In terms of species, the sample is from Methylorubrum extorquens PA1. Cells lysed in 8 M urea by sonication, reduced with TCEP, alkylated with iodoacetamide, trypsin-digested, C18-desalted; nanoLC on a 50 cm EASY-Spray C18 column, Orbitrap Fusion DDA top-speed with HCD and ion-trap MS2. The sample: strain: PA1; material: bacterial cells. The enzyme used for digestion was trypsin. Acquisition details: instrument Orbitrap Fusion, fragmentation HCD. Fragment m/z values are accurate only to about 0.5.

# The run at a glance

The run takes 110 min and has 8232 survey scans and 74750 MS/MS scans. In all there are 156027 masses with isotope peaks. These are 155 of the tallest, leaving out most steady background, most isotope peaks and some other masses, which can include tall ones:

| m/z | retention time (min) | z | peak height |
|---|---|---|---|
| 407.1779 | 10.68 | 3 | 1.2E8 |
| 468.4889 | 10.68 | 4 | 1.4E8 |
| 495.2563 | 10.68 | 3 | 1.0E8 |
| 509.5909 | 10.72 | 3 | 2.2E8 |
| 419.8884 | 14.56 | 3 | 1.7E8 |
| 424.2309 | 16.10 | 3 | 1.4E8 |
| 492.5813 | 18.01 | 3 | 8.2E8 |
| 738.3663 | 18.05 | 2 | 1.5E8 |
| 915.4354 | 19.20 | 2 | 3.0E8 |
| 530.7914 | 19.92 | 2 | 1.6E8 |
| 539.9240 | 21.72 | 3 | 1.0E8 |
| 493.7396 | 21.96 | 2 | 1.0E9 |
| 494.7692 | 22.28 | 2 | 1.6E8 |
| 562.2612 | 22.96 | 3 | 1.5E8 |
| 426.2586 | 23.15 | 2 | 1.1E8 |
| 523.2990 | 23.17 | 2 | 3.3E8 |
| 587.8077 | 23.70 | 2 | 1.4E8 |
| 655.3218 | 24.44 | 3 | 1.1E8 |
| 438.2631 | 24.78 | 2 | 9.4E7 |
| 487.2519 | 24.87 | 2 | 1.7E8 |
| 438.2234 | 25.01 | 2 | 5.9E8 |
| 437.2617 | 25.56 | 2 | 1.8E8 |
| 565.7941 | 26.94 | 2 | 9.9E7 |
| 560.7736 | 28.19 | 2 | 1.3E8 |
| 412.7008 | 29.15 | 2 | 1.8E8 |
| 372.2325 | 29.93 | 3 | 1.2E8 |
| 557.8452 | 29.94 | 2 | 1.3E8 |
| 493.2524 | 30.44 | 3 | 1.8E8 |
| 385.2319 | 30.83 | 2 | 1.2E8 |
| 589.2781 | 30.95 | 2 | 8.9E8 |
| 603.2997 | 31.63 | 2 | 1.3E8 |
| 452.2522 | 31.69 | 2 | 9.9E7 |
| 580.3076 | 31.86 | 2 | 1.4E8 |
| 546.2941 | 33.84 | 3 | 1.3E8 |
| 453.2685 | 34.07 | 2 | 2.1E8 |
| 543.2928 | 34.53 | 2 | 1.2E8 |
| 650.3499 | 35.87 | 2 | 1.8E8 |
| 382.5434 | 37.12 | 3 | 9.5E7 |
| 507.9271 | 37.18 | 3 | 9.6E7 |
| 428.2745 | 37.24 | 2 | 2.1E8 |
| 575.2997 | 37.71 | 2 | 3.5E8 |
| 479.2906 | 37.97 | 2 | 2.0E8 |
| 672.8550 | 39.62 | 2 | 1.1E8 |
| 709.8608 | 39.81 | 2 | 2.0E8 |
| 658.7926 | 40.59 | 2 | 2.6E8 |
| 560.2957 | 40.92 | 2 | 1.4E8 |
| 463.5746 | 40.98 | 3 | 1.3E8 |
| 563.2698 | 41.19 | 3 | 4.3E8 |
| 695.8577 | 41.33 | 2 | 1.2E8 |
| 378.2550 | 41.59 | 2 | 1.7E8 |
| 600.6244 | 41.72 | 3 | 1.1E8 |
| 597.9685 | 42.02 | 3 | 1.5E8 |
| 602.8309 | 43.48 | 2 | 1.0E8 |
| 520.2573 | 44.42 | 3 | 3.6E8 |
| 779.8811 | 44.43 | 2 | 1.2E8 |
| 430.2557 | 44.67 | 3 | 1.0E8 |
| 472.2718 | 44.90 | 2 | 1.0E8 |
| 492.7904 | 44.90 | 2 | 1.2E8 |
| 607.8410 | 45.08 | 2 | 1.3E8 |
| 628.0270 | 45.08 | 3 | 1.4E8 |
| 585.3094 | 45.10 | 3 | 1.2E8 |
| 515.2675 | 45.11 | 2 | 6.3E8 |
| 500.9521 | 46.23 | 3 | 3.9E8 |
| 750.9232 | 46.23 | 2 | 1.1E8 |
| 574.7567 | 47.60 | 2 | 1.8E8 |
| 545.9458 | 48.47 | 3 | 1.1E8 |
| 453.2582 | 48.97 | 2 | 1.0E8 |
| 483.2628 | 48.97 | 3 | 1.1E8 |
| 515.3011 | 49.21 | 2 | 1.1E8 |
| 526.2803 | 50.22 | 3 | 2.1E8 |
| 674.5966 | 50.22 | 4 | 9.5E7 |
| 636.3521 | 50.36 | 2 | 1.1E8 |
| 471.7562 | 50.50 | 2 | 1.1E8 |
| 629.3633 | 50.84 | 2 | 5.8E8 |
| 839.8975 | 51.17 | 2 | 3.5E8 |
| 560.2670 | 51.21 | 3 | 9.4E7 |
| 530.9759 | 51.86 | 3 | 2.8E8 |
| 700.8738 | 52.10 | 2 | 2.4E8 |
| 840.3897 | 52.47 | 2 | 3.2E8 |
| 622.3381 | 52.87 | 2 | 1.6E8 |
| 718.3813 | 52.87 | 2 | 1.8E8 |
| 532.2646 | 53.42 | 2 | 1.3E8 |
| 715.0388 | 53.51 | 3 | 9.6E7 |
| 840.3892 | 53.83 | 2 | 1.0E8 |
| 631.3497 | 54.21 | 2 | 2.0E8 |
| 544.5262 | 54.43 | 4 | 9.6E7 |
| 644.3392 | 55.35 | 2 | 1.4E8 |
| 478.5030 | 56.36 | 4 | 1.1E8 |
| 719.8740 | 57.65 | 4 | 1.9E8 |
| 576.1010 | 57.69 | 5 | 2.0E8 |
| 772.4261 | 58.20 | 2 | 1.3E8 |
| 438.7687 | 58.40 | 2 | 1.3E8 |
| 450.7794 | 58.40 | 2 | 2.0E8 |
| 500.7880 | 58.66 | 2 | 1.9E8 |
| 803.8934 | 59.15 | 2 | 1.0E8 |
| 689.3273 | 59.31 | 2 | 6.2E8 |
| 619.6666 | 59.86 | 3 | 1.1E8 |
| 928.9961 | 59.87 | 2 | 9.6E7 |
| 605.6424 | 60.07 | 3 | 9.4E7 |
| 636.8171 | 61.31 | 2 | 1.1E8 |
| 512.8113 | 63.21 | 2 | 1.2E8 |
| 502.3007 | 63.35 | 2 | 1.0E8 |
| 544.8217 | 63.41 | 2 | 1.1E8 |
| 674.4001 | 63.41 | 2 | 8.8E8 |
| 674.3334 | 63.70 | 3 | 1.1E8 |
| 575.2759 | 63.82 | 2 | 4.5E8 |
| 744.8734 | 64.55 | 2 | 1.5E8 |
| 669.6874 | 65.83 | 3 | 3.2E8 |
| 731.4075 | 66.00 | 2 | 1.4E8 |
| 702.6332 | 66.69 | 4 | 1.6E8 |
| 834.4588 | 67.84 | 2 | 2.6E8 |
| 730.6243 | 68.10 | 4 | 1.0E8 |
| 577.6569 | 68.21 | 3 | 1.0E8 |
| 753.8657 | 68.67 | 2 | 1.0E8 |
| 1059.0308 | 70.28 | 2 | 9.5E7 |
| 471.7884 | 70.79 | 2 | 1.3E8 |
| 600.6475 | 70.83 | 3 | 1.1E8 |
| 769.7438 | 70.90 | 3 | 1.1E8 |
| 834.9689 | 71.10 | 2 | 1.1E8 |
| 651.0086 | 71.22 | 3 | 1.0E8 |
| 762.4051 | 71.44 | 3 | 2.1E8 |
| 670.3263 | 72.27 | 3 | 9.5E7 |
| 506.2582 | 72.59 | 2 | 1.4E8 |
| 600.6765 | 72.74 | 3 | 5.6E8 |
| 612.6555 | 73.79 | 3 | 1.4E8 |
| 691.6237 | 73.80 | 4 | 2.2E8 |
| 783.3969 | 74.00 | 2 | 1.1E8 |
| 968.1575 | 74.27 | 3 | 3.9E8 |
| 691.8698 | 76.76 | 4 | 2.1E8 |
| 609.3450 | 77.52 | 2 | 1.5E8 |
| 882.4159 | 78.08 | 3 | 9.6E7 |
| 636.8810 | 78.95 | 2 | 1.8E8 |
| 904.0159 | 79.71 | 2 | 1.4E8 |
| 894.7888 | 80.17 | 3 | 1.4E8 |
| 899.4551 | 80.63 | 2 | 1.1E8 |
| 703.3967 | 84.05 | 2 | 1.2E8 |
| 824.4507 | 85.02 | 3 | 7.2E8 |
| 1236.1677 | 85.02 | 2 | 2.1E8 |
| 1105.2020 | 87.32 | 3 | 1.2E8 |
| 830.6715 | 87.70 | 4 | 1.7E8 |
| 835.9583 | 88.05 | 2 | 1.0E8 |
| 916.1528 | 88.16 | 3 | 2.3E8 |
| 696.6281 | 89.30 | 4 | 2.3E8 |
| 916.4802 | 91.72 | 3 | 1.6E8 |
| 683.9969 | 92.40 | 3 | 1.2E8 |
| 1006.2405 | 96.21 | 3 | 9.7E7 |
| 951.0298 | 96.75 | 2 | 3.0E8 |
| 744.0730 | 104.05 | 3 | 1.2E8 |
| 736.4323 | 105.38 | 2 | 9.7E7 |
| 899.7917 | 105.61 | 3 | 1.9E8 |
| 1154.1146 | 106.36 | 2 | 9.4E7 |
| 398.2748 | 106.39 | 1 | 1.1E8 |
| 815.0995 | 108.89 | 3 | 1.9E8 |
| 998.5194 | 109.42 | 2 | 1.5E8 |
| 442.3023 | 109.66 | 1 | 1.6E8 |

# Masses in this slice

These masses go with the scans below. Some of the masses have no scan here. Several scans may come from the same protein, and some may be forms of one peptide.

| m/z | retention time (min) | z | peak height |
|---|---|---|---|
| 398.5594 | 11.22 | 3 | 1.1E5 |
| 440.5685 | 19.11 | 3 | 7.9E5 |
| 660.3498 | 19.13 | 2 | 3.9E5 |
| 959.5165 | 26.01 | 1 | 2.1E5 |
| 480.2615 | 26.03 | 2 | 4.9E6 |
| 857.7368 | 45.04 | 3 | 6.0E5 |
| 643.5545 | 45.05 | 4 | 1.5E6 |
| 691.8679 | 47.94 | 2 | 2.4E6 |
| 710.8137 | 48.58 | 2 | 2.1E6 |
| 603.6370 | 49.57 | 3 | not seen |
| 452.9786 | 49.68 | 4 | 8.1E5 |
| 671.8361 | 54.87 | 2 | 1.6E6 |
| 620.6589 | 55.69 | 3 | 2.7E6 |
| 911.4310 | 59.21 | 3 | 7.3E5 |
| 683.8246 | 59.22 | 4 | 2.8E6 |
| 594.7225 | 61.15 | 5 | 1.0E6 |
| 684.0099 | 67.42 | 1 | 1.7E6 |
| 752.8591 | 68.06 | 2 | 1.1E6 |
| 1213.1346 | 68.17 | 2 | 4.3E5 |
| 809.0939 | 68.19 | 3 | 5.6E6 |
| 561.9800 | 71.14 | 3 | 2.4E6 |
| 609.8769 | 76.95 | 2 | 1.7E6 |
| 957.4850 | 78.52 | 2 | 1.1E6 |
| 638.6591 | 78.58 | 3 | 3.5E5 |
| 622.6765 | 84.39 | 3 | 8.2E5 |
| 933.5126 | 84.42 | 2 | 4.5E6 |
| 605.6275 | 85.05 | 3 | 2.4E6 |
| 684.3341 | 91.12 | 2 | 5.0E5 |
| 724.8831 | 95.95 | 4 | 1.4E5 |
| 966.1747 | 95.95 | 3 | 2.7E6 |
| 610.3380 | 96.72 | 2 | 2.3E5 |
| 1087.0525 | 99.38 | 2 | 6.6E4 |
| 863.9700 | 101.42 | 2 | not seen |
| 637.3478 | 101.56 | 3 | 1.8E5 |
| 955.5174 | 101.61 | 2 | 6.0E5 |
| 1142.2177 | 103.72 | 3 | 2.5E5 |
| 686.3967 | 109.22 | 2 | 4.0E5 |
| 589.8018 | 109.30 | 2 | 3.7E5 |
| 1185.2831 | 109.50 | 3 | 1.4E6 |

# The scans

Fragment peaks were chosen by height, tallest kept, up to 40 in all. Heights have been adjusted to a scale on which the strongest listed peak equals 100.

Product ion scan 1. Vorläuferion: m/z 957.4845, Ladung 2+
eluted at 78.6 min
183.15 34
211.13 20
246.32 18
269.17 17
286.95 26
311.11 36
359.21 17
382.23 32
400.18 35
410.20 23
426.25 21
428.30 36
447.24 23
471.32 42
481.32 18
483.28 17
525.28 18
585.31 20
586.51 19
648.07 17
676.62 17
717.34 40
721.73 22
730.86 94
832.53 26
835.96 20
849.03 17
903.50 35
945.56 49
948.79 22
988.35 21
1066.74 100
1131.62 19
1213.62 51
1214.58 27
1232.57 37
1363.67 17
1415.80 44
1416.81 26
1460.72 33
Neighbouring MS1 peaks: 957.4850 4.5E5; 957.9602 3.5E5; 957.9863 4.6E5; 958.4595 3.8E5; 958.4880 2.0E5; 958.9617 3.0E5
Marked peaks: y2+ +AR = 246.32; y3+ +L = 359.21; y7+ = 717.34; y8+ +D = 832.53; y9+ +A = 903.50; y10+ +Y = 1066.74; y11+ +F = 1213.62; y13+ +TT = 1415.80; b4+ = 286.95; b5+ +L = 400.18; y6-NH3+ = 585.31; y16-H2O++ = 849.03; b4-H2O+ = 269.17; b5-H2O+ = 382.23; b6-H2O+ = 481.32; a6+ = 471.32; precursor-H2O++ = 948.79; y11+ isotope = 1214.58; y13+ isotope = 1416.81
Peptide matches:
- AGASLVTTFYADDAATLAR, probability 99%
From: Peptidase M29 aminopeptidase II (Mchl_3780, B7KX74, Methylorubrum extorquens)

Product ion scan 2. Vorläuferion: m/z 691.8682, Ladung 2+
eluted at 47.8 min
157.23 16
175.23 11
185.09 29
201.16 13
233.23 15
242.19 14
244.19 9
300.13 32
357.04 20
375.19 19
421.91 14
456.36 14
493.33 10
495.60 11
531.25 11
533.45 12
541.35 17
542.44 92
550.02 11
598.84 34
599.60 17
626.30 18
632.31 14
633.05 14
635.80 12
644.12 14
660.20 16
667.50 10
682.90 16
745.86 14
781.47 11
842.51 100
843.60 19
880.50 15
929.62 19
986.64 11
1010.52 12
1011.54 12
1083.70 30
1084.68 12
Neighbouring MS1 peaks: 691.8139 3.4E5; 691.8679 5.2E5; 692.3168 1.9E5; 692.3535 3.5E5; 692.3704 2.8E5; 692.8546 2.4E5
Marked peaks: y1+ +R = 175.23; y4+ +IQD = 531.25; y7+ +PTL = 842.51; y7++ = 421.91; y8+ +S = 929.62; y9+ +G = 986.64; y10+ +P = 1083.70; y10++ = 542.44; b2+ +LA = 185.09; b3+ +D = 300.13; b6+ +PGS = 541.35; a2+ or y1-H2O+ = 157.23; precursor-H2O++ = 682.90; y7+ isotope = 843.60; y10+ isotope = 1084.68
Peptide matches:
- LADPGSPTLIQDR, probability 99%
From: Beta sliding clamp (BK022_04225, A0A1S1P3S5, Methylorubrum extorquens)

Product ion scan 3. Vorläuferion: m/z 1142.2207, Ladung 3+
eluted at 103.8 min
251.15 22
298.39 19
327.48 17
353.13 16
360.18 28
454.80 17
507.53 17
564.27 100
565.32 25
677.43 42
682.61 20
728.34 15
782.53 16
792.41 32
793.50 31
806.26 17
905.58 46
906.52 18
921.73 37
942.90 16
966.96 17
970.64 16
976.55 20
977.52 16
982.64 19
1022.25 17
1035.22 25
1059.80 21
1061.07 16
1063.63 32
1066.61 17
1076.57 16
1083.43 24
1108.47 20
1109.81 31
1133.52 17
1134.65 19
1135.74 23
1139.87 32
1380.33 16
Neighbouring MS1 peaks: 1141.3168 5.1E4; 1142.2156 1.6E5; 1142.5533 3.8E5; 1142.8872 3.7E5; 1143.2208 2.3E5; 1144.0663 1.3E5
Marked peaks: y3+ +NAR = 360.18; y5+ +GF = 564.27; y6+ +I = 677.43; y7+ +D = 792.41; y8+ +L = 905.58; y9+ +A = 976.55; y10+ +S = 1063.63; y11+ +A = 1134.65; b3+ +LAL = 298.39; b10+ = 982.64; b19++ = 942.90; y5+ isotope = 565.32; y8+ isotope = 906.52
Peptide matches:
- LALSVTNPDAGSATEELDVDYEASALDIGFNAR, probability 90%
From: Beta sliding clamp (BK022_04225, A0A1S1P3S5, Methylorubrum extorquens)

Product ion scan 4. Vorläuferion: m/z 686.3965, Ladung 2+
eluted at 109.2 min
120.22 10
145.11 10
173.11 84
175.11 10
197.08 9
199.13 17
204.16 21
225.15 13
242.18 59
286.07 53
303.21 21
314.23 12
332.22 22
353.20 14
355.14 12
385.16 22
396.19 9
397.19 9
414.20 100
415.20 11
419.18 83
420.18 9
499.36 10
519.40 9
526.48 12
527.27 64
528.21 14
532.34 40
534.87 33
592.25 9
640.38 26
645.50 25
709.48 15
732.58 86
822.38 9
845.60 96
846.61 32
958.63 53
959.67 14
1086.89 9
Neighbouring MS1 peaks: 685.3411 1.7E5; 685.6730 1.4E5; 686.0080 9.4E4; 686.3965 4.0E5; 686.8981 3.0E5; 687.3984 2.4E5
Marked peaks: y2+ +GK = 204.16; y3+ +Q = 332.22; y4+ +S = 419.18; y5+ +L = 532.34; y6+ +L = 645.50; y7+ +S = 732.58; y8+ +L = 845.60; y9+ +I = 958.63; b1+ +[+43.0058]-E = 173.11; b2+ +L = 286.07; b3+ +Q = 414.20; b4+ +I = 527.27; b5+ +L = 640.38; y3-H2O+ = 314.23; b3-H2O+ = 396.19; b3-NH3+ = 397.19; b6-H2O+ = 709.48; a1+ = 145.11; a4+ = 499.36; b3+ isotope = 415.20; y4+ isotope = 420.18; b4+ isotope = 528.21; y8+ isotope = 846.61; y9+ isotope = 959.67
Peptide matches:
- [+43.0058]-ELQILSLLSQGK, probability 90%
From: Response regulator transcription factor (KEC54_23205, A0AAX3WFF5, Methylorubrum extorquens)

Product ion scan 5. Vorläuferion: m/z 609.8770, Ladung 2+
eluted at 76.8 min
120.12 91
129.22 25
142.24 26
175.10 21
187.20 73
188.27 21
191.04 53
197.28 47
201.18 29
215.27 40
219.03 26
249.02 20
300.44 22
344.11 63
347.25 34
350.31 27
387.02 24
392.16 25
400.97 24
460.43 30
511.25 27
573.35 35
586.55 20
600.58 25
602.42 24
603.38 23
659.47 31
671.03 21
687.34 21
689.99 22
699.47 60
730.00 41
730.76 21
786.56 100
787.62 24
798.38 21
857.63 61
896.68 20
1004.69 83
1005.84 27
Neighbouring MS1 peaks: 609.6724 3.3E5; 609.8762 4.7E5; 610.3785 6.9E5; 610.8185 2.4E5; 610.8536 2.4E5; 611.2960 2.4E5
Marked peaks: y3+ +ISK = 347.25; y4+ +L = 460.43; y5+ +I = 573.35; y8+ +GGV = 786.56; y9+ +A = 857.63; y10+ +F = 1004.69; b2+ +LT = 215.27; y1-H2O+ = 129.22; b2-H2O+ = 197.28; a2+ = 187.20; imm(F) = 120.12; y8+ isotope = 787.62; y10+ isotope = 1005.84
Peptide matches:
- LTFAGGVILISK, probability 99%
From: Beta sliding clamp (BK022_04225, A0A1S1P3S5, Methylorubrum extorquens)

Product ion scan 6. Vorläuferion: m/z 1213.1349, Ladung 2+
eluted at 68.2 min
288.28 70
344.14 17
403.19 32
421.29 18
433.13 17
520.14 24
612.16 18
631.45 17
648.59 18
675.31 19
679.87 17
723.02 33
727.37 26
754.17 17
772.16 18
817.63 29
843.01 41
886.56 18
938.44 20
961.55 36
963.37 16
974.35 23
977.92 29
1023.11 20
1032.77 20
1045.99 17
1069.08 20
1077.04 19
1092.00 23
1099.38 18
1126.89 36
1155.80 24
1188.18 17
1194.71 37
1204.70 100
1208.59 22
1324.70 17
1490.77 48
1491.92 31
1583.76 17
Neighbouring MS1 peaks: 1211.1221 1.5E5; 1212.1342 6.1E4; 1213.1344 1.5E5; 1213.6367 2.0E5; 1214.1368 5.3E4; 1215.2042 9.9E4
Marked peaks: y2+ +IR = 288.28; y3+ +D = 403.19; y5+ +ID = 631.45; y13+ = 1490.77; y20++ = 1099.38; b10+ = 1032.77; y6-NH3+ = 727.37; a4+ = 421.29; a5+ = 520.14; y13+ isotope = 1491.92
Peptide matches:
- VEGYVASTKPLSYQGTLIDDIR, probability 90%
From: Peptidase M29 aminopeptidase II (Mchl_3780, B7KX74, Methylorubrum extorquens)

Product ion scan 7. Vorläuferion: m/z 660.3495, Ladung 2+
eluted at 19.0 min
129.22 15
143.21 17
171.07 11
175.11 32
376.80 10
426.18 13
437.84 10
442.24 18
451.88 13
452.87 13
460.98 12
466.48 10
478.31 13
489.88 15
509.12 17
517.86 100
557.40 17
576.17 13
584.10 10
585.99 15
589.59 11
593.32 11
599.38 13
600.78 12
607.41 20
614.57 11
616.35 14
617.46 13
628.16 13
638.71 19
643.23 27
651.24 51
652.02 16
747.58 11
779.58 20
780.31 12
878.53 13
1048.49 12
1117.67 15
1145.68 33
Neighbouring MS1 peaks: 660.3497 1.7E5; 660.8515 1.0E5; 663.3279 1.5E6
Marked peaks: y1+ +R = 175.11; y4+ +SSE = 478.31; y7+ +STI = 779.58; y8+ +V = 878.53; y9++ +R = 517.86; b2+ +AV = 171.07; b4+ +DR = 442.24; b11+ = 1145.68; a2+ = 143.21; a11+ = 1117.67; b10++ or y9-H2O++ = 509.12; precursor-H2O++ = 651.24
Peptide matches:
- AVDRVSTISSER, probability 99%
From: Beta sliding clamp (BK022_04225, A0A1S1P3S5, Methylorubrum extorquens)

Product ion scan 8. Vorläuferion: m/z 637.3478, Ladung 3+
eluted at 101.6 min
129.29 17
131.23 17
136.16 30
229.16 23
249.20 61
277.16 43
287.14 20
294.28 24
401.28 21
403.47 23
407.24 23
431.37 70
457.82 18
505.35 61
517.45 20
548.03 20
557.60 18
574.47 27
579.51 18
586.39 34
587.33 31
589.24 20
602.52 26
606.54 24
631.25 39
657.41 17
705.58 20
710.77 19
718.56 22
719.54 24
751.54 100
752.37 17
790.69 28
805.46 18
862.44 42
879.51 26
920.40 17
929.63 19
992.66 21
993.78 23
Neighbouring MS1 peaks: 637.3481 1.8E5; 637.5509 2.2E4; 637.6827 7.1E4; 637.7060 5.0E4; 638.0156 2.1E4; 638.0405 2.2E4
Marked peaks: y2+ +FK = 294.28; y3+ +L = 407.24; y5+ +TA = 579.51; y7+ +GD = 751.54; y8+ +Q = 879.51; y9+ +L = 992.66; b2+ +YL = 277.16; b4+ +LD = 505.35; b6+ +IT = 719.54; b7+ +A = 790.69; y1-H2O+ = 129.29; b12-H2O++ = 657.41; a2+ = 249.20; imm(Y) = 136.16; y7+ isotope = 752.37
Peptide matches:
- YLLDITAQLQGDTALFK, probability 99%
From: Beta sliding clamp (BK022_04225, A0A1S1P3S5, Methylorubrum extorquens)

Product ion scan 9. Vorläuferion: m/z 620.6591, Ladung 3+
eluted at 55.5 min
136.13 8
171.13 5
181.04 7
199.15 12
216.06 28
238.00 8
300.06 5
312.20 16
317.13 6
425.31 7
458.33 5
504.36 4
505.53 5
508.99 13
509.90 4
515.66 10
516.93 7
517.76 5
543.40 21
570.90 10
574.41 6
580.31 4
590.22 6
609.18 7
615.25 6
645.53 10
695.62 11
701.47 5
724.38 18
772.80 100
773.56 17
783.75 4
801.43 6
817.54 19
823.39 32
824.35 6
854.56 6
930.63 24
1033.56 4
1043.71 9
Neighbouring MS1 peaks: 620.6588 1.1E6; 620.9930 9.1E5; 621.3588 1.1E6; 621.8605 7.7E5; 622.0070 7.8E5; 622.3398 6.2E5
Marked peaks: y8+ = 1033.56; y12++ = 695.62; y13++ +G = 724.38; y14++ +P = 772.80; y14+++ = 515.66; y15++ +T = 823.39; b2+ +SQ = 216.06; b3+ +T = 317.13; b2-NH3+ = 199.15; b3-NH3+ = 300.06
Peptide matches:
- SQTPGTAALPFTERLDR, probability 90%
From: Peptidase M29 aminopeptidase II (Mchl_3780, B7KX74, Methylorubrum extorquens)

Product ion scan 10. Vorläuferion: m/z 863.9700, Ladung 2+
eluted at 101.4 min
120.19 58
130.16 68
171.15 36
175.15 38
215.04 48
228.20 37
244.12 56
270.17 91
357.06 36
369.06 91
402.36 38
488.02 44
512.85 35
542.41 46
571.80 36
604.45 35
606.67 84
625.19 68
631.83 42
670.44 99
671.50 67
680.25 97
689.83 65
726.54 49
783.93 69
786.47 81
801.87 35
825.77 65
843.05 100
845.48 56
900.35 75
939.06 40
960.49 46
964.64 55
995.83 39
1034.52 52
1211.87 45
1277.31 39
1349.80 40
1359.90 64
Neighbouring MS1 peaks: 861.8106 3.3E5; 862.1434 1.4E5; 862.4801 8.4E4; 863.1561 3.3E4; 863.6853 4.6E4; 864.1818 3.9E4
Marked peaks: no assignments
Peptide matches: none found

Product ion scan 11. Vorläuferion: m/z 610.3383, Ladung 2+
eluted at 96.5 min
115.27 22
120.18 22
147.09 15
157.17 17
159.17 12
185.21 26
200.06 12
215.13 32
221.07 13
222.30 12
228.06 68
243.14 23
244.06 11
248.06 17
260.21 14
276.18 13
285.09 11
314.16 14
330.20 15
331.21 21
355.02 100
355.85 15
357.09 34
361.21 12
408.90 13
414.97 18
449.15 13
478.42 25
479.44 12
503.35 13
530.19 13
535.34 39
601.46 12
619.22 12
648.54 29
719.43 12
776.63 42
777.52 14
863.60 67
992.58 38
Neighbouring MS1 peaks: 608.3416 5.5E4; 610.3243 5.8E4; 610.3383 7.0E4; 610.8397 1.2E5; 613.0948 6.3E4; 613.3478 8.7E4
Marked peaks: y1+ +K = 147.09; y2+ +L = 260.21; y3+ +A = 331.21; y4+ +F = 478.42; y5+ +G = 535.34; y6+ +L = 648.54; y7+ +A = 719.43; y8+ +G = 776.63; y9+ +S = 863.60; y10+ +E = 992.58; b1+ +[+43.0058]-A = 115.27; b2+ +L = 228.06; b3+ +E = 357.09; y2-NH3+ = 243.14; y3-NH3+ = 314.16; a2+ = 200.06; precursor-H2O++ = 601.46; imm(F) = 120.18; y8+ isotope = 777.52
Peptide matches:
- [+43.0058]-ALESGALGFALK, probability 85%
From: Response regulator transcription factor (KEC54_23205, A0AAX3WFF5, Methylorubrum extorquens)

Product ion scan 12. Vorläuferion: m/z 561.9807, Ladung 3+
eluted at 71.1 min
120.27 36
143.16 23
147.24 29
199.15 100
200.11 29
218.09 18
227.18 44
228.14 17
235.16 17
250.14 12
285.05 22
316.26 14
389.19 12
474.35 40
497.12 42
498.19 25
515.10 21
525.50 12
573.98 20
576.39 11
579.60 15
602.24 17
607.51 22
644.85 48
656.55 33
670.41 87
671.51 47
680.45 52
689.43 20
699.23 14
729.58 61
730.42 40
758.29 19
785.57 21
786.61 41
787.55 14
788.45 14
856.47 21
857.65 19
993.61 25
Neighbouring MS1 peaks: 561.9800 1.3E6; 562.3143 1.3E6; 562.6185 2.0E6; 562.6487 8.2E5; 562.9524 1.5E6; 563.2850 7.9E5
Marked peaks: y4+ = 474.35; y6+ +PV = 670.41; y7+ +D = 785.57; y8+ +A = 856.47; y9+ +H = 993.61; y9++ = 497.12; y13++ = 729.58; b2+ +IL = 227.18; a2+ = 199.15; imm(F) = 120.27; y6+ isotope = 671.51
Peptide matches:
- ILVFSMHADPVLVSR, probability 90%
From: Response regulator transcription factor (KEC54_23205, A0AAX3WFF5, Methylorubrum extorquens)

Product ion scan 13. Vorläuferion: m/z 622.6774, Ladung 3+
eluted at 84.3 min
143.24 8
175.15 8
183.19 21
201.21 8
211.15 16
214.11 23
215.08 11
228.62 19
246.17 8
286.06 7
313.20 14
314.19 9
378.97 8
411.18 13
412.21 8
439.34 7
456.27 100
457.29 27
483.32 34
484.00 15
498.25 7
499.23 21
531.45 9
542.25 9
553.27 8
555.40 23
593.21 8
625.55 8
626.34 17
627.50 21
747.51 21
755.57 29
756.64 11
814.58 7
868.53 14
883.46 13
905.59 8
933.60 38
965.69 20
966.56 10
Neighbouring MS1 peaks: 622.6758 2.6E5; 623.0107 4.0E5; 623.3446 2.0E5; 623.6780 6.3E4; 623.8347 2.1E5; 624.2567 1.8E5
Marked peaks: y1+ +R = 175.15; y2+ +A = 246.17; y4+ +PL = 456.27; y4++ = 228.62; y5+ +V = 555.40; y6+ +A = 626.34; y7+ +E = 755.57; y8+ +L = 868.53; y9+ +P = 965.69; y9++ = 483.32; b5+ = 499.23; y4-NH3+ = 439.34; b9-H2O+ = 883.46; y4+ isotope = 457.29; y7+ isotope = 756.64; y9+ isotope = 966.56
Peptide matches:
- AGQELVMTAPLEAVPLAR, probability 99%
From: Peptidase M29 aminopeptidase II (Mchl_3780, B7KX74, Methylorubrum extorquens)

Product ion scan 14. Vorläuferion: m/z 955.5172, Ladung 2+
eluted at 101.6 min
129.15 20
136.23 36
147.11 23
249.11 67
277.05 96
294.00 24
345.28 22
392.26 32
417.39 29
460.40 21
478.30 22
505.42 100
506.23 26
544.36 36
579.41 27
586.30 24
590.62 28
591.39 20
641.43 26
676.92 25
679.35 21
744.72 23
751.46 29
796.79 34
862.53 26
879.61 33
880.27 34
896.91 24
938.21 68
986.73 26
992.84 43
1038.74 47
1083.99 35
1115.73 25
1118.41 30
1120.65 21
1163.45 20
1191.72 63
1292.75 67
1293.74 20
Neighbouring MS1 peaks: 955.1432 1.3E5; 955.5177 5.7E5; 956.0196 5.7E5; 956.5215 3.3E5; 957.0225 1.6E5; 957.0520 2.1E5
The same neutral mass as scan 8, at another charge and at about the same time. Shared peaks include scan 8's b2+, b4+, y2+, y5+, y7+, y8+ and y9+.
Marked peaks: y1+ +K = 147.11; y2+ +F = 294.00; y4+ +AL = 478.30; y5+ +T = 579.41; y7+ +GD = 751.46; y8+ +Q = 879.61; y9+ +L = 992.84; y10+ +Q = 1120.65; y11+ +A = 1191.72; y12+ +T = 1292.75; b2+ +YL = 277.05; b4+ +LD = 505.42; y1-H2O+ = 129.15; y4-H2O+ = 460.40; y8-NH3+ = 862.53; a2+ = 249.11; a5+ = 590.62; b4+ isotope = 506.23; y12+ isotope = 1293.74
Peptide matches:
- YLLDITAQLQGDTALFK, probability 99%
From: Beta sliding clamp (BK022_04225, A0A1S1P3S5, Methylorubrum extorquens)

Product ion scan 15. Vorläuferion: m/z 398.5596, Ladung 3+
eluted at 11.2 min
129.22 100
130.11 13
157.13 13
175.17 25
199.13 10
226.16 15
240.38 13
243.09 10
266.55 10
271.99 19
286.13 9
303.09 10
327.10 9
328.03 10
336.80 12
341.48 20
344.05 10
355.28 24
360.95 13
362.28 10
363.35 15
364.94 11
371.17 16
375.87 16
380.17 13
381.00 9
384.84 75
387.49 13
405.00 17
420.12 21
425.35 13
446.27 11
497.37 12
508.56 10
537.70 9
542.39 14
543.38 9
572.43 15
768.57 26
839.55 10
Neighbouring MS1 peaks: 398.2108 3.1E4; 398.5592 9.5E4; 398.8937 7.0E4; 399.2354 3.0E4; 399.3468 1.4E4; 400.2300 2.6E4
Marked peaks: y1+ +R = 175.17; y4+ +HTE = 542.39; y6+ +PE = 768.57; y6++ = 384.84; y7+ +A = 839.55; y7++ = 420.12; b3+ +LKI = 355.28; y1-H2O+ = 157.13; y2-H2O+ = 286.13
Peptide matches:
- LKIAPEHTER, probability 98%
From: Radical SAM core domain-containing protein (TK0001_0689, A0A2N9AIY5, Methylorubrum extorquens)

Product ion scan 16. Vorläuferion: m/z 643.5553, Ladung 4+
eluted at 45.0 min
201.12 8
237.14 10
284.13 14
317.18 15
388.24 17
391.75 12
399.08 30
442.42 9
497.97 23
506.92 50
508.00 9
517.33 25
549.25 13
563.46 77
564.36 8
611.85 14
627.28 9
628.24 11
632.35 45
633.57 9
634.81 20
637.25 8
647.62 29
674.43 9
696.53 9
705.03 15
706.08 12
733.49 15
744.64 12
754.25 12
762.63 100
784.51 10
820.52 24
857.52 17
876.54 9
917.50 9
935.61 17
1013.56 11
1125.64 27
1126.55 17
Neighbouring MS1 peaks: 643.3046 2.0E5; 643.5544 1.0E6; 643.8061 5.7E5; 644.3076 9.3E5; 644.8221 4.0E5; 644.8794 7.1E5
Marked peaks: y3+ +AAR = 317.18; y4+ +A = 388.24; y5+ +E = 517.33; y6+ +D = 632.35; y7+ +T = 733.49; y8+ +S = 820.52; y9+ +D = 935.61; b6++ = 391.75; b7++ +T = 442.42; b8++ +E = 506.92; b9+ +L = 1125.64; b9++ = 563.46; b10++ +P = 611.85; b12++ +AD = 705.03; b13++ +D = 762.63; b15++ +LD = 876.54; y9-H2O+ = 917.50; b11++ or b17+++ = 647.62; b9+ isotope = 1126.55
Peptide matches:
- RVPEHYTELPADDLDSTDEAAAR, probability 99%
From: Radical SAM core domain-containing protein (TK0001_0689, A0A2N9AIY5, Methylorubrum extorquens)

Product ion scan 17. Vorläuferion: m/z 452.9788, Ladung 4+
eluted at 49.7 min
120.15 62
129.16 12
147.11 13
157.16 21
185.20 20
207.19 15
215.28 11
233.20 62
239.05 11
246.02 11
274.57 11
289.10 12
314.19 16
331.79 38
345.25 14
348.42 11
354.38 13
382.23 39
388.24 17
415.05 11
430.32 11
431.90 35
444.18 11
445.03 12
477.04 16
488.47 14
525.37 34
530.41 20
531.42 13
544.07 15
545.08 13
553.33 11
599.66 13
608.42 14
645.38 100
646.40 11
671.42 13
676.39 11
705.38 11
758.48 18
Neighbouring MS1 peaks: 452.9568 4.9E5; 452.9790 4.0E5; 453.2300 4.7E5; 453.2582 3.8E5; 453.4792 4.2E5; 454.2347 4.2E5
Marked peaks: y4+ = 388.24; y5+ +H = 525.37; y6++ +H = 331.79; y7++ +T = 382.23; y8++ +V = 431.90; y9++ +L = 488.47; b2+ +SP = 185.20; b3+ +E = 314.19; b6+ +YVE = 705.38; y6-NH3+ = 645.38; a2+ or y1-H2O+ = 157.16; y6-NH3+ isotope = 646.40
Peptide matches:
- SPEYVEELVTHHVGGR, probability 99%
From: Radical SAM core domain-containing protein (TK0001_0689, A0A2N9AIY5, Methylorubrum extorquens)

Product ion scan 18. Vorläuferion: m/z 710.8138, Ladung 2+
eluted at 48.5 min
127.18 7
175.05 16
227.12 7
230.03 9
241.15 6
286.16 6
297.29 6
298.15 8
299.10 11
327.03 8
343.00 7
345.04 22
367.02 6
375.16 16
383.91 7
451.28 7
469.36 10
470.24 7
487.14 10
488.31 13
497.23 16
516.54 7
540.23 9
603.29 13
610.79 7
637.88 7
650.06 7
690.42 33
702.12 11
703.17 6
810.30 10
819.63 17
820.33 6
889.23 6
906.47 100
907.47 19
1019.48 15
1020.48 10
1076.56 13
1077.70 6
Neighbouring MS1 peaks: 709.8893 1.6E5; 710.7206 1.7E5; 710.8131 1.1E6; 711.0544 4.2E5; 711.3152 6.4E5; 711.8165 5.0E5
Marked peaks: y1+ +R = 175.05; y3+ +AE = 375.16; y4+ +L = 488.31; y5+ +D = 603.29; y6+ +S = 690.42; y8+ +SE = 906.47; y9+ +L = 1019.48; y10+ +G = 1076.56; b3+ +N[+0.9840]GG = 230.03; b4+ +D = 345.04; y2-H2O+ = 286.16; b4-H2O+ = 327.03; b6-H2O+ = 497.23; a6+ = 487.14; precursor-H2O++ = 702.12; y8+ isotope = 907.47; y9+ isotope = 1020.48; y10+ isotope = 1077.70
Peptide matches:
- N[+0.9840]GGDGLSESDLAER, probability 98%
From: Peptidase M29 aminopeptidase II (Mchl_3780, B7KX74, Methylorubrum extorquens)

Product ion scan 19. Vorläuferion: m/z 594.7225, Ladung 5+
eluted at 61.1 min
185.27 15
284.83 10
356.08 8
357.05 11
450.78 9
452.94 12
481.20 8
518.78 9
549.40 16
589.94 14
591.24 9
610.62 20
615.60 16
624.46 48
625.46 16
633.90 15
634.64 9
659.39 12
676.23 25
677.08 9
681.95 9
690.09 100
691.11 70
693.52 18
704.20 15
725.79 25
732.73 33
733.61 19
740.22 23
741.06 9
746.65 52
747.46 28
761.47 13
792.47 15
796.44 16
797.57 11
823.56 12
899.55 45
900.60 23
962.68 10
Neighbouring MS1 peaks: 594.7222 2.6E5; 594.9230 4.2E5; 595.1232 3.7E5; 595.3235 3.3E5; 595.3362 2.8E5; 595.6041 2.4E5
Marked peaks: y8+ = 899.55; y9++ +H = 518.78; y11++ +DD = 633.90; y13++ +VI = 740.22; b7+ = 693.52; b12++ = 624.46; b13++ +M = 690.09; b14++ +L = 746.65; y14++ or b15++ = 796.44; precursor-H2O^5 = 591.24; y8+ isotope = 900.60
Peptide matches:
- ASARPLPARPETMLVIDDHPIVMQGVR, probability 80%
- AAARPLPARPETM[+15.9949]LVIDDHPIVMQGVR, probability 5%
From: Response regulator transcription factor (KEC54_23205, A0AAX3WFF5, Methylorubrum extorquens), if the peptide is right

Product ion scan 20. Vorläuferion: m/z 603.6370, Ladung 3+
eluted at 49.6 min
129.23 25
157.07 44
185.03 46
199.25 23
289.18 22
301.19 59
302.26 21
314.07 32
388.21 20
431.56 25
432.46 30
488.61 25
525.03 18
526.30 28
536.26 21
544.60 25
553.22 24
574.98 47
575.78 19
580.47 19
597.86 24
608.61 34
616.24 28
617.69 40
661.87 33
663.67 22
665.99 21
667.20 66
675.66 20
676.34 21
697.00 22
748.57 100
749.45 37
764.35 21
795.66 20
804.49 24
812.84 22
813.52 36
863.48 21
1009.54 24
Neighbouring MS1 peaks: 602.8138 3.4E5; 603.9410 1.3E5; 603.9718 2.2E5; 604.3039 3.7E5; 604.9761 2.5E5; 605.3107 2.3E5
Same neutral mass as scan 17, at another charge and at about the same time. The peaks in common include that scan's b2+, b3+, y4+, y5+, y8++ and y9++.
Marked peaks: y3+ +GGR = 289.18; y4+ +V = 388.21; y5+ +H = 525.03; y8++ +VTH = 431.56; y9++ +L = 488.61; y10++ +E = 553.22; y11++ +E = 617.69; y12++ +V = 667.20; y13++ +Y = 748.57; y14++ +E = 812.84; b2+ +SP = 185.03; b3+ +E = 314.07; a2+ or y1-H2O+ = 157.07; precursor-H2O+++ = 597.86
Peptide matches:
- SPEYVEELVTHHVGGR, probability 99%
From: Radical SAM core domain-containing protein (TK0001_0689, A0A2N9AIY5, Methylorubrum extorquens)

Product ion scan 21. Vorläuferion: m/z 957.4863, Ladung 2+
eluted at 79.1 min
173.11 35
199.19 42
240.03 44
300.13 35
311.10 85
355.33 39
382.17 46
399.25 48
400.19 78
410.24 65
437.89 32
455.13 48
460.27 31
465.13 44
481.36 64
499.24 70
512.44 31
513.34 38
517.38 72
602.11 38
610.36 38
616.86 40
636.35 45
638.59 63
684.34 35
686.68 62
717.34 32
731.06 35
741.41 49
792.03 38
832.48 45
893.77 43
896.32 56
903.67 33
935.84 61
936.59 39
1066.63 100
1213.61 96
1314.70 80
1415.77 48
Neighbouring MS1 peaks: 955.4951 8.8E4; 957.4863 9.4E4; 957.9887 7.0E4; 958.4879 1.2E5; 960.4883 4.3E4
Same precursor as scan 1 and at about the same time. Recurring here: that scan's b5+, y7+, y8+, y9+, y10+, y11+ and y13+.
Marked peaks: y4+ = 460.27; y7+ +DAA = 717.34; y8+ +D = 832.48; y9+ +A = 903.67; y10+ +Y = 1066.63; y11+ +F = 1213.61; y12+ +T = 1314.70; y13+ +T = 1415.77; y17++ = 893.77; b5+ = 400.19; b6+ +V = 499.24; b5-H2O+ = 382.17; b6-H2O+ = 481.36
Peptide matches:
- AGASLVTTFYADDAATLAR, probability 99%
From: Peptidase M29 aminopeptidase II (Mchl_3780, B7KX74, Methylorubrum extorquens)

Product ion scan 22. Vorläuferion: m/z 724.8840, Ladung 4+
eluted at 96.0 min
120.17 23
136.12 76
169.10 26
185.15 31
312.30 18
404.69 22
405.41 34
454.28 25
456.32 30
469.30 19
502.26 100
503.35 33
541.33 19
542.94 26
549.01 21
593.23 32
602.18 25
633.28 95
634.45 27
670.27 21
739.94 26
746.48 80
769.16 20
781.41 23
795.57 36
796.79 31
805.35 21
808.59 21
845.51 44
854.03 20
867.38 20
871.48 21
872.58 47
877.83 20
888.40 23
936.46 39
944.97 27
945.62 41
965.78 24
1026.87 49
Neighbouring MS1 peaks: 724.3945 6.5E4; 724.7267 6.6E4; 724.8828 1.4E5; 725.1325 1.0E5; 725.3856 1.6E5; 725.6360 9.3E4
Marked peaks: y3+ +MRV = 405.41; y4+ +P = 502.26; y5+ +M = 633.28; y6+ +L = 746.48; y7+ +V = 845.51; y16+++ = 602.18; b2+ +LA = 185.15; b5+ +DPG = 454.28; b6+ +S = 541.33; b15++ = 769.16; b18++ +APA = 888.40; b19++ +L = 944.97; b20++ +Y = 1026.87; b16-H2O++ = 795.57; imm(Y) = 136.12; y4+ isotope = 503.35; y5+ isotope = 634.45
Peptide matches:
- LADPGSPTLIQDRDGAPALYVLMPMRV, probability 99%
From: Beta sliding clamp (BK022_04225, A0A1S1P3S5, Methylorubrum extorquens)

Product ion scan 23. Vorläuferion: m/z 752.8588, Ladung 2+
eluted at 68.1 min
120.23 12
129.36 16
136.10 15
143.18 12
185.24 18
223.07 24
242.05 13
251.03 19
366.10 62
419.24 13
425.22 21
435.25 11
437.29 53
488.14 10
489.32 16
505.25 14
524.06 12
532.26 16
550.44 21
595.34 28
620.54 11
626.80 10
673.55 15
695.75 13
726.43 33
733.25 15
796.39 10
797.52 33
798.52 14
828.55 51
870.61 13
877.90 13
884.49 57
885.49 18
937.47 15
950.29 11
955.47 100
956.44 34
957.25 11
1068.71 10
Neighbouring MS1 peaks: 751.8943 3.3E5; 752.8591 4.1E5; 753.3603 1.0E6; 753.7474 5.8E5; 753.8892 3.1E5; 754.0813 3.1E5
Marked peaks: y3+ +SYR = 425.22; y5+ +AV = 595.34; y6+ +M = 726.43; y7+ +A = 797.52; y8+ +S = 884.49; y9+ +A = 955.47; y10+ +I = 1068.71; b2+ +SY = 251.03; b3+ +D = 366.10; b4+ +A = 437.29; b5+ +I = 550.44; y9-H2O+ = 937.47; b4-H2O+ = 419.24; b5-H2O+ = 532.26; a2+ = 223.07; imm(Y) = 136.10; y7+ isotope = 798.52; y8+ isotope = 885.49; y9+ isotope = 956.44
Peptide matches:
- SYDAIASAMAVSYR, probability 99%
From: Response regulator transcription factor (KEC54_23205, A0AAX3WFF5, Methylorubrum extorquens)

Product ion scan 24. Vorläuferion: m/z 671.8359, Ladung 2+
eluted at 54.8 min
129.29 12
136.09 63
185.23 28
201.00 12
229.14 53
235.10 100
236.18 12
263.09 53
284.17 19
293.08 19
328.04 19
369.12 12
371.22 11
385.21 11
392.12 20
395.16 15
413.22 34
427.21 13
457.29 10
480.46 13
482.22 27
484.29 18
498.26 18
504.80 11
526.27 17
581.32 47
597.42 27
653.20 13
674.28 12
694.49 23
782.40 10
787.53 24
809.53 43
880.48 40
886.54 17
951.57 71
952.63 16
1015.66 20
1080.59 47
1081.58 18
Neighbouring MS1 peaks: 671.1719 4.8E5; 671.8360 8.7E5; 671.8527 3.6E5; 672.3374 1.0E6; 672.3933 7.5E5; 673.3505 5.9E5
Marked peaks: y3+ +GYR = 395.16; y4+ +S = 482.22; y5+ +V = 581.32; y6+ +I = 694.49; y7+ +D = 809.53; y8+ +A = 880.48; y9+ +A = 951.57; y10+ +E = 1080.59; b2+ +VY = 263.09; b3+ +E = 392.12; a2+ = 235.10; imm(Y) = 136.09; y9+ isotope = 952.63; y10+ isotope = 1081.58
Peptide matches:
- VYEAADIVSGYR, probability 99%
From: Response regulator transcription factor (KEC54_23205, A0AAX3WFF5, Methylorubrum extorquens)

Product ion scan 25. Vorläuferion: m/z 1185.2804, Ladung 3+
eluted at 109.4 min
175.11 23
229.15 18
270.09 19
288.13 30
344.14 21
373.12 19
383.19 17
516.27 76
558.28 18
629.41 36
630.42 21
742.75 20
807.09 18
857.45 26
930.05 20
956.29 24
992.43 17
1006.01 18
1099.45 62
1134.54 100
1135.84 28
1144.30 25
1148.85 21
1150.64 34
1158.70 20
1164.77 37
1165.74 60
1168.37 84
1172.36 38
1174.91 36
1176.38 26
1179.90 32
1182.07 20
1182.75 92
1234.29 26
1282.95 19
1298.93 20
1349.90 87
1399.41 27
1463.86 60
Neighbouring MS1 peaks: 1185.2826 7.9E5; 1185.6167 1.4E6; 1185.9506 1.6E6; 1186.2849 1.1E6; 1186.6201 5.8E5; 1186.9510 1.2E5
Marked peaks: y1+ +R = 175.11; y10+ = 1182.75; y13++ +TTV = 742.75; y18++ = 956.29; y19++ +V = 1006.01; y22++ +AAD = 1134.54; y24++ +TV = 1234.29; y25++ +E = 1298.93; b3+ +ATD = 288.13; b5+ +LD = 516.27; b6+ +I = 629.41; b8+ +EV = 857.45; b3-H2O+ = 270.09; b4-H2O+ = 383.19
Peptide matches:
- ATDLDIEVTETVAADVLDAGATTVPAHVIYDIVR, probability 90%
From: Beta sliding clamp (BK022_04225, A0A1S1P3S5, Methylorubrum extorquens)

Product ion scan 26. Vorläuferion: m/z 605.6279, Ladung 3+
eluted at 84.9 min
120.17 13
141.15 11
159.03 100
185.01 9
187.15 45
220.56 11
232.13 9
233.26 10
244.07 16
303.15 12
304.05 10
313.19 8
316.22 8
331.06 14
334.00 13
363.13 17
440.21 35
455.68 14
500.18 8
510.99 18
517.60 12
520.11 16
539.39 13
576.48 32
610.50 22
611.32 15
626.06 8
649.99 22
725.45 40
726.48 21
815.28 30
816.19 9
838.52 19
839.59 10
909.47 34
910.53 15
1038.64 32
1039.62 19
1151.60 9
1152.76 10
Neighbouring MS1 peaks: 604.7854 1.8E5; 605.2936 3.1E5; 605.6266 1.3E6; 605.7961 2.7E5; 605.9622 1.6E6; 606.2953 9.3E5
Marked peaks: y2+ +GR = 232.13; y3+ +A = 303.15; y4+ +H = 440.21; y5+ +V = 539.39; y6+ +A = 610.50; y7+ +D = 725.45; y8+ +L = 838.52; y9+ +A = 909.47; y9++ = 455.68; y10+ +E = 1038.64; y10++ = 520.11; y11+ +L = 1151.60; y11++ = 576.48; y12++ +F = 649.99; y16++ = 815.28; b2+ +DA = 187.15; b3+ +G = 244.07; b4+ +S = 331.06; y10-H2O++ = 510.99; b4-H2O+ = 313.19; a2+ = 159.03; imm(F) = 120.17; y7+ isotope = 726.48; y8+ isotope = 839.59; y9+ isotope = 910.53; y10+ isotope = 1039.62
Peptide matches:
- DAGSDAFLEALDAVHAGR, probability 99%
From: Response regulator transcription factor (KEC54_23205, A0AAX3WFF5, Methylorubrum extorquens)

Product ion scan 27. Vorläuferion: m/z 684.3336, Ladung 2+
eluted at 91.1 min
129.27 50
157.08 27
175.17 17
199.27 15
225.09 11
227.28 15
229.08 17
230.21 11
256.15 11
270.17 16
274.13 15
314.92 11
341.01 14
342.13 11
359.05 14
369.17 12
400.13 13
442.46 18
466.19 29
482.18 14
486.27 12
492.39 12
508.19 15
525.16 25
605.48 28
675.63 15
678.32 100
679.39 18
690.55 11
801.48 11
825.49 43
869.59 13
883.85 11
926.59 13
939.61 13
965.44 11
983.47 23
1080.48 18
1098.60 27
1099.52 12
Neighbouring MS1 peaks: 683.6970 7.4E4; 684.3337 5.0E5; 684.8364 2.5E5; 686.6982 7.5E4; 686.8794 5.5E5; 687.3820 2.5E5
Marked peaks: y1+ +R = 175.17; y3+ +YQ = 466.19; y5+ +PD = 678.32; y6+ +F = 825.49; y7+ +T = 926.59; y8+ +G = 983.47; y8++ = 492.39; y9+ +D = 1098.60; b1+ +[+43.0058]-L = 157.08; b2+ +I = 270.17; b4+ +DG = 442.46; b6+ +TF = 690.55; y8-H2O+ = 965.44; y9-H2O+ = 1080.48; b5-H2O+ = 525.16; a1+ = 129.27; precursor-H2O++ = 675.63; y5+ isotope = 679.39; y9+ isotope = 1099.52
Peptide matches:
- [+43.0058]-LIDGTFPDYQR, probability 85%
From: Beta sliding clamp (BK022_04225, A0A1S1P3S5, Methylorubrum extorquens)

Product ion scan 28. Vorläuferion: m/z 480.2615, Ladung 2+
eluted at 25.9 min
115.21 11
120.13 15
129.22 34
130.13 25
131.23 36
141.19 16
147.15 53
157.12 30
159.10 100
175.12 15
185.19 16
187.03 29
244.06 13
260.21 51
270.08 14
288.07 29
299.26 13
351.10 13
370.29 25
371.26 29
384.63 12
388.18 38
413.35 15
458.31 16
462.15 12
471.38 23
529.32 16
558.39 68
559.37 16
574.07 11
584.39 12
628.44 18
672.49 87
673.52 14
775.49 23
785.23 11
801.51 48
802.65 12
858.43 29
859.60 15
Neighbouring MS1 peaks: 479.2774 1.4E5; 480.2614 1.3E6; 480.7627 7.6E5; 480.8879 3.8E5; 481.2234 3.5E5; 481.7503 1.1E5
Marked peaks: y1+ +K = 147.15; y2+ +L = 260.21; y3+ +Q = 388.18; y5+ +GL = 558.39; y6+ +N = 672.49; y7+ +E = 801.51; y8+ +G = 858.43; b2+ +TG = 159.10; b3+ +E = 288.07; y3-H2O+ = 370.29; y3-NH3+ = 371.26; b3-H2O+ = 270.08; a2+ = 131.23; precursor-H2O++ = 471.38; y5+ isotope = 559.37; y6+ isotope = 673.52; y7+ isotope = 802.65; y8+ isotope = 859.60
Peptide matches:
- TGENGLQLK, probability 99%
From: Beta sliding clamp (BK022_04225, A0A1S1P3S5, Methylorubrum extorquens)

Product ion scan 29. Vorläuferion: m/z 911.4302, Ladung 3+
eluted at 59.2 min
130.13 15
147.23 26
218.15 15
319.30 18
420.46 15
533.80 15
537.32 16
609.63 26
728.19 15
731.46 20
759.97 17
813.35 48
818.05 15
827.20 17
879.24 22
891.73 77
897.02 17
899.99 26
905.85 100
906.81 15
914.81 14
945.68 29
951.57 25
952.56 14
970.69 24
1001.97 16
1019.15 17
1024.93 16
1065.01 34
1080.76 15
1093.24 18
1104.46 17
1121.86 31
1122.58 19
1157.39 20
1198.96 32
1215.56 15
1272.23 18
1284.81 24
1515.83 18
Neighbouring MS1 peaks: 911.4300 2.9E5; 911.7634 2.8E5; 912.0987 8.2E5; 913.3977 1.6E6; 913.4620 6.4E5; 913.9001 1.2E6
Marked peaks: y1+ +K = 147.23; y2+ +A = 218.15; y3+ +T = 319.30; y4+ +T = 420.46; y9+ = 951.57; y10+ +E = 1080.76; y11++ +H = 609.63; y14++ +ADD = 759.97; y19++ = 1001.97; b7+ = 731.46; b9+ +LT = 945.68; b15+ = 1515.83; b16++ +H = 827.20; b17++ +E = 891.73; b20++ +WC[+57.0215]G = 1093.24; b21++ +G = 1121.86; b22++ +A = 1157.39; y1-NH3+ = 130.13; b16-H2O++ = 818.05; b25-H2O++ or y25-NH3++ = 1284.81; precursor-H2O+++ = 905.85; y9+ isotope = 952.56
Peptide matches:
- FRGPGTDLTVGLADDHEWC[+57.0215]GGATTAK, probability 90%
From: Peptidase M29 aminopeptidase II (Mchl_3780, B7KX74, Methylorubrum extorquens)

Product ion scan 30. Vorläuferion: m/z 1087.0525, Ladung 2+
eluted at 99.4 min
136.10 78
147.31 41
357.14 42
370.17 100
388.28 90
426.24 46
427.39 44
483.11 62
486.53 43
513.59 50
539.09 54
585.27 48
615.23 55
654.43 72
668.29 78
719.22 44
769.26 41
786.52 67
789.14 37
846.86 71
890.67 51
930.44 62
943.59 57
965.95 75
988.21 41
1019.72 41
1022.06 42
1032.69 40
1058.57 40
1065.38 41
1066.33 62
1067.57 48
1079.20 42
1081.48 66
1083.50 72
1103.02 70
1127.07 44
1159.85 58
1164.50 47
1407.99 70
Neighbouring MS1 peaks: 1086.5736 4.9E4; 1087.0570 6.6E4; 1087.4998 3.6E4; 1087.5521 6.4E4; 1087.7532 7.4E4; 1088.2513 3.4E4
Marked peaks: y4+ = 388.28; y14++ = 789.14; b2+ +[+43.0058]-YY = 370.17; b3+ +L = 483.11; b5+ +NG = 654.43; b7+ +IY = 930.44; imm(Y) = 136.10
Peptide matches:
- [+43.0058]-YYLNGIYFHTLEVEGALK, probability 40%
From: Beta sliding clamp (BK022_04225, A0A1S1P3S5, Methylorubrum extorquens), if the peptide is right

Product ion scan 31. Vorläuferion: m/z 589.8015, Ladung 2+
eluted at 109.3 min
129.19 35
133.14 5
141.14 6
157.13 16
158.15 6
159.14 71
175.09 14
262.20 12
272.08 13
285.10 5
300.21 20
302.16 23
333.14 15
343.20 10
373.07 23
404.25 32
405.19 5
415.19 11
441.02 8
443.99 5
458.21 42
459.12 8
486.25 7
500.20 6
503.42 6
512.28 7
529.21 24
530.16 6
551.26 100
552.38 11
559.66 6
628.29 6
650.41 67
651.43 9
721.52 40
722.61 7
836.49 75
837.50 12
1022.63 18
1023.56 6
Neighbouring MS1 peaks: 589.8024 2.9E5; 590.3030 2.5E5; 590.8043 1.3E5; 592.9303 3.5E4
Marked peaks: y1+ +R = 175.09; y2+ +S = 262.20; y3+ +A = 333.14; y4+ +A = 404.25; y5+ +F = 551.26; y6+ +V = 650.41; y7+ +A = 721.52; y8+ +D = 836.49; y9+ +W = 1022.63; b1+ +[+43.0058]-L = 157.13; b2+ +W = 343.20; b3+ +D = 458.21; b4+ +A = 529.21; b5+ +V = 628.29; a1+ = 129.19; imm(W) = 159.14; y4+ isotope = 405.19; b3+ isotope = 459.12; b4+ isotope = 530.16; y5+ isotope = 552.38; y6+ isotope = 651.43; y7+ isotope = 722.61; y8+ isotope = 837.50; y9+ isotope = 1023.56
Peptide matches:
- [+43.0058]-LWDAVFAASR, probability 90%
From: Peptidase M29 aminopeptidase II (Mchl_3780, B7KX74, Methylorubrum extorquens)

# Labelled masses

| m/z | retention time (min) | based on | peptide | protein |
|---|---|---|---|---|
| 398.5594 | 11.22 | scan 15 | LKIAPEHTER | Radical SAM core domain-containing protein (A0A2N9AIY5) |
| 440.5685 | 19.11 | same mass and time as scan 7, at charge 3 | AVDRVSTISSER | Beta sliding clamp (A0A1S1P3S5) |
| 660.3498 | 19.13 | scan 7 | AVDRVSTISSER | Beta sliding clamp (A0A1S1P3S5) |
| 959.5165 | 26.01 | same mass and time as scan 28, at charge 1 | TGENGLQLK | Beta sliding clamp (A0A1S1P3S5) |
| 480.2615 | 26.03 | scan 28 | TGENGLQLK | Beta sliding clamp (A0A1S1P3S5) |
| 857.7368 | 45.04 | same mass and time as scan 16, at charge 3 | RVPEHYTELPADDLDSTDEAAAR | Radical SAM core domain-containing protein (A0A2N9AIY5) |
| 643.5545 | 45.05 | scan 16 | RVPEHYTELPADDLDSTDEAAAR | Radical SAM core domain-containing protein (A0A2N9AIY5) |
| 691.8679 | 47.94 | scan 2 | LADPGSPTLIQDR | Beta sliding clamp (A0A1S1P3S5) |
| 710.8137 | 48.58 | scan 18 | N[+0.9840]GGDGLSESDLAER | Peptidase M29 aminopeptidase II (B7KX74) |
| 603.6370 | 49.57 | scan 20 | SPEYVEELVTHHVGGR | Radical SAM core domain-containing protein (A0A2N9AIY5) |
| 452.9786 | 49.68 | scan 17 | SPEYVEELVTHHVGGR | Radical SAM core domain-containing protein (A0A2N9AIY5) |
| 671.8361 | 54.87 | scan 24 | VYEAADIVSGYR | Response regulator transcription factor (A0AAX3WFF5) |
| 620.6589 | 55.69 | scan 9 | SQTPGTAALPFTERLDR | Peptidase M29 aminopeptidase II (B7KX74) |
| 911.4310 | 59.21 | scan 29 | FRGPGTDLTVGLADDHEWC[+57.0215]GGATTAK | Peptidase M29 aminopeptidase II (B7KX74) |
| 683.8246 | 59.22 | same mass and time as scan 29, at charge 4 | FRGPGTDLTVGLADDHEWC[+57.0215]GGATTAK | Peptidase M29 aminopeptidase II (B7KX74) |
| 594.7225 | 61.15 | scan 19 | ASARPLPARPETMLVIDDHPIVMQGVR (uncertain) | Response regulator transcription factor (A0AAX3WFF5), if the peptide is right |
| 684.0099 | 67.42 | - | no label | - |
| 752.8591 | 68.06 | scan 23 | SYDAIASAMAVSYR | Response regulator transcription factor (A0AAX3WFF5) |
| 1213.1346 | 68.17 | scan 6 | VEGYVASTKPLSYQGTLIDDIR | Peptidase M29 aminopeptidase II (B7KX74) |
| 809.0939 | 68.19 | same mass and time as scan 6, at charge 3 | VEGYVASTKPLSYQGTLIDDIR | Peptidase M29 aminopeptidase II (B7KX74) |
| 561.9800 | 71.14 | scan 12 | ILVFSMHADPVLVSR | Response regulator transcription factor (A0AAX3WFF5) |
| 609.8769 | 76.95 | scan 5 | LTFAGGVILISK | Beta sliding clamp (A0A1S1P3S5) |
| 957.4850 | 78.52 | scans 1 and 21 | AGASLVTTFYADDAATLAR | Peptidase M29 aminopeptidase II (B7KX74) |
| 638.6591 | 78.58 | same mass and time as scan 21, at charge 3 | AGASLVTTFYADDAATLAR | Peptidase M29 aminopeptidase II (B7KX74) |
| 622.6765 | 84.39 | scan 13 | AGQELVMTAPLEAVPLAR | Peptidase M29 aminopeptidase II (B7KX74) |
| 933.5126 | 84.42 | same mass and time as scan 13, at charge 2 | AGQELVMTAPLEAVPLAR | Peptidase M29 aminopeptidase II (B7KX74) |
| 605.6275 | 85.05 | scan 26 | DAGSDAFLEALDAVHAGR | Response regulator transcription factor (A0AAX3WFF5) |
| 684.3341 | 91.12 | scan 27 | [+43.0058]-LIDGTFPDYQR | Beta sliding clamp (A0A1S1P3S5) |
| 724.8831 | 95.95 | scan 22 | LADPGSPTLIQDRDGAPALYVLMPMRV | Beta sliding clamp (A0A1S1P3S5) |
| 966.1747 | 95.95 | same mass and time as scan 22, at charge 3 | LADPGSPTLIQDRDGAPALYVLMPMRV | Beta sliding clamp (A0A1S1P3S5) |
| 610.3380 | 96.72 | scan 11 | [+43.0058]-ALESGALGFALK | Response regulator transcription factor (A0AAX3WFF5) |
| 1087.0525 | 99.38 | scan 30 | [+43.0058]-YYLNGIYFHTLEVEGALK (only a guess) | Beta sliding clamp (A0A1S1P3S5), if the peptide is right |
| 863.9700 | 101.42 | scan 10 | no label | - |
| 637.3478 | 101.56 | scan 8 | YLLDITAQLQGDTALFK | Beta sliding clamp (A0A1S1P3S5) |
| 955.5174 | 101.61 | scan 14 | YLLDITAQLQGDTALFK | Beta sliding clamp (A0A1S1P3S5) |
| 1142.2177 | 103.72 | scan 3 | LALSVTNPDAGSATEELDVDYEASALDIGFNAR | Beta sliding clamp (A0A1S1P3S5) |
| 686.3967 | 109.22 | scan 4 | [+43.0058]-ELQILSLLSQGK | Response regulator transcription factor (A0AAX3WFF5) |
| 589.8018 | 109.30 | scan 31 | [+43.0058]-LWDAVFAASR | Peptidase M29 aminopeptidase II (B7KX74) |
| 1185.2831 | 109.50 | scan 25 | ATDLDIEVTETVAADVLDAGATTVPAHVIYDIVR | Beta sliding clamp (A0A1S1P3S5) |

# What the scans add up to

- Scans 1, 6, 9, 13, 18, 21, 29 and 31: 7 peptides of Peptidase M29 aminopeptidase II (Mchl_3780, B7KX74, Methylorubrum extorquens). These scans cover residues 2-18, 32-49, 58-76, 177-186, 220-245, 268-289 and 366-379 of its 419 residues.
- Scans 2, 3, 5, 7, 8, 14, 22, 25, 27 and 28: 9 peptides of Beta sliding clamp (BK022_04225, A0A1S1P3S5, Methylorubrum extorquens). These scans cover residues 37-79, 231-253, 273-284 and 297-373 of its 373 residues. Scan 30 may belong here too.
- Scans 4, 11, 12, 23, 24 and 26: 6 peptides of Response regulator transcription factor (KEC54_23205, A0AAX3WFF5, Methylorubrum extorquens). These scans cover residues 43-54, 93-137 and 167-192 of its 225 residues. Scan 19 may belong here too.
- Scans 15, 16, 17 and 20: 3 peptides of Radical SAM core domain-containing protein (TK0001_0689, A0A2N9AIY5, Methylorubrum extorquens). These scans cover residues 246-268 and 487-512 of its 700 residues.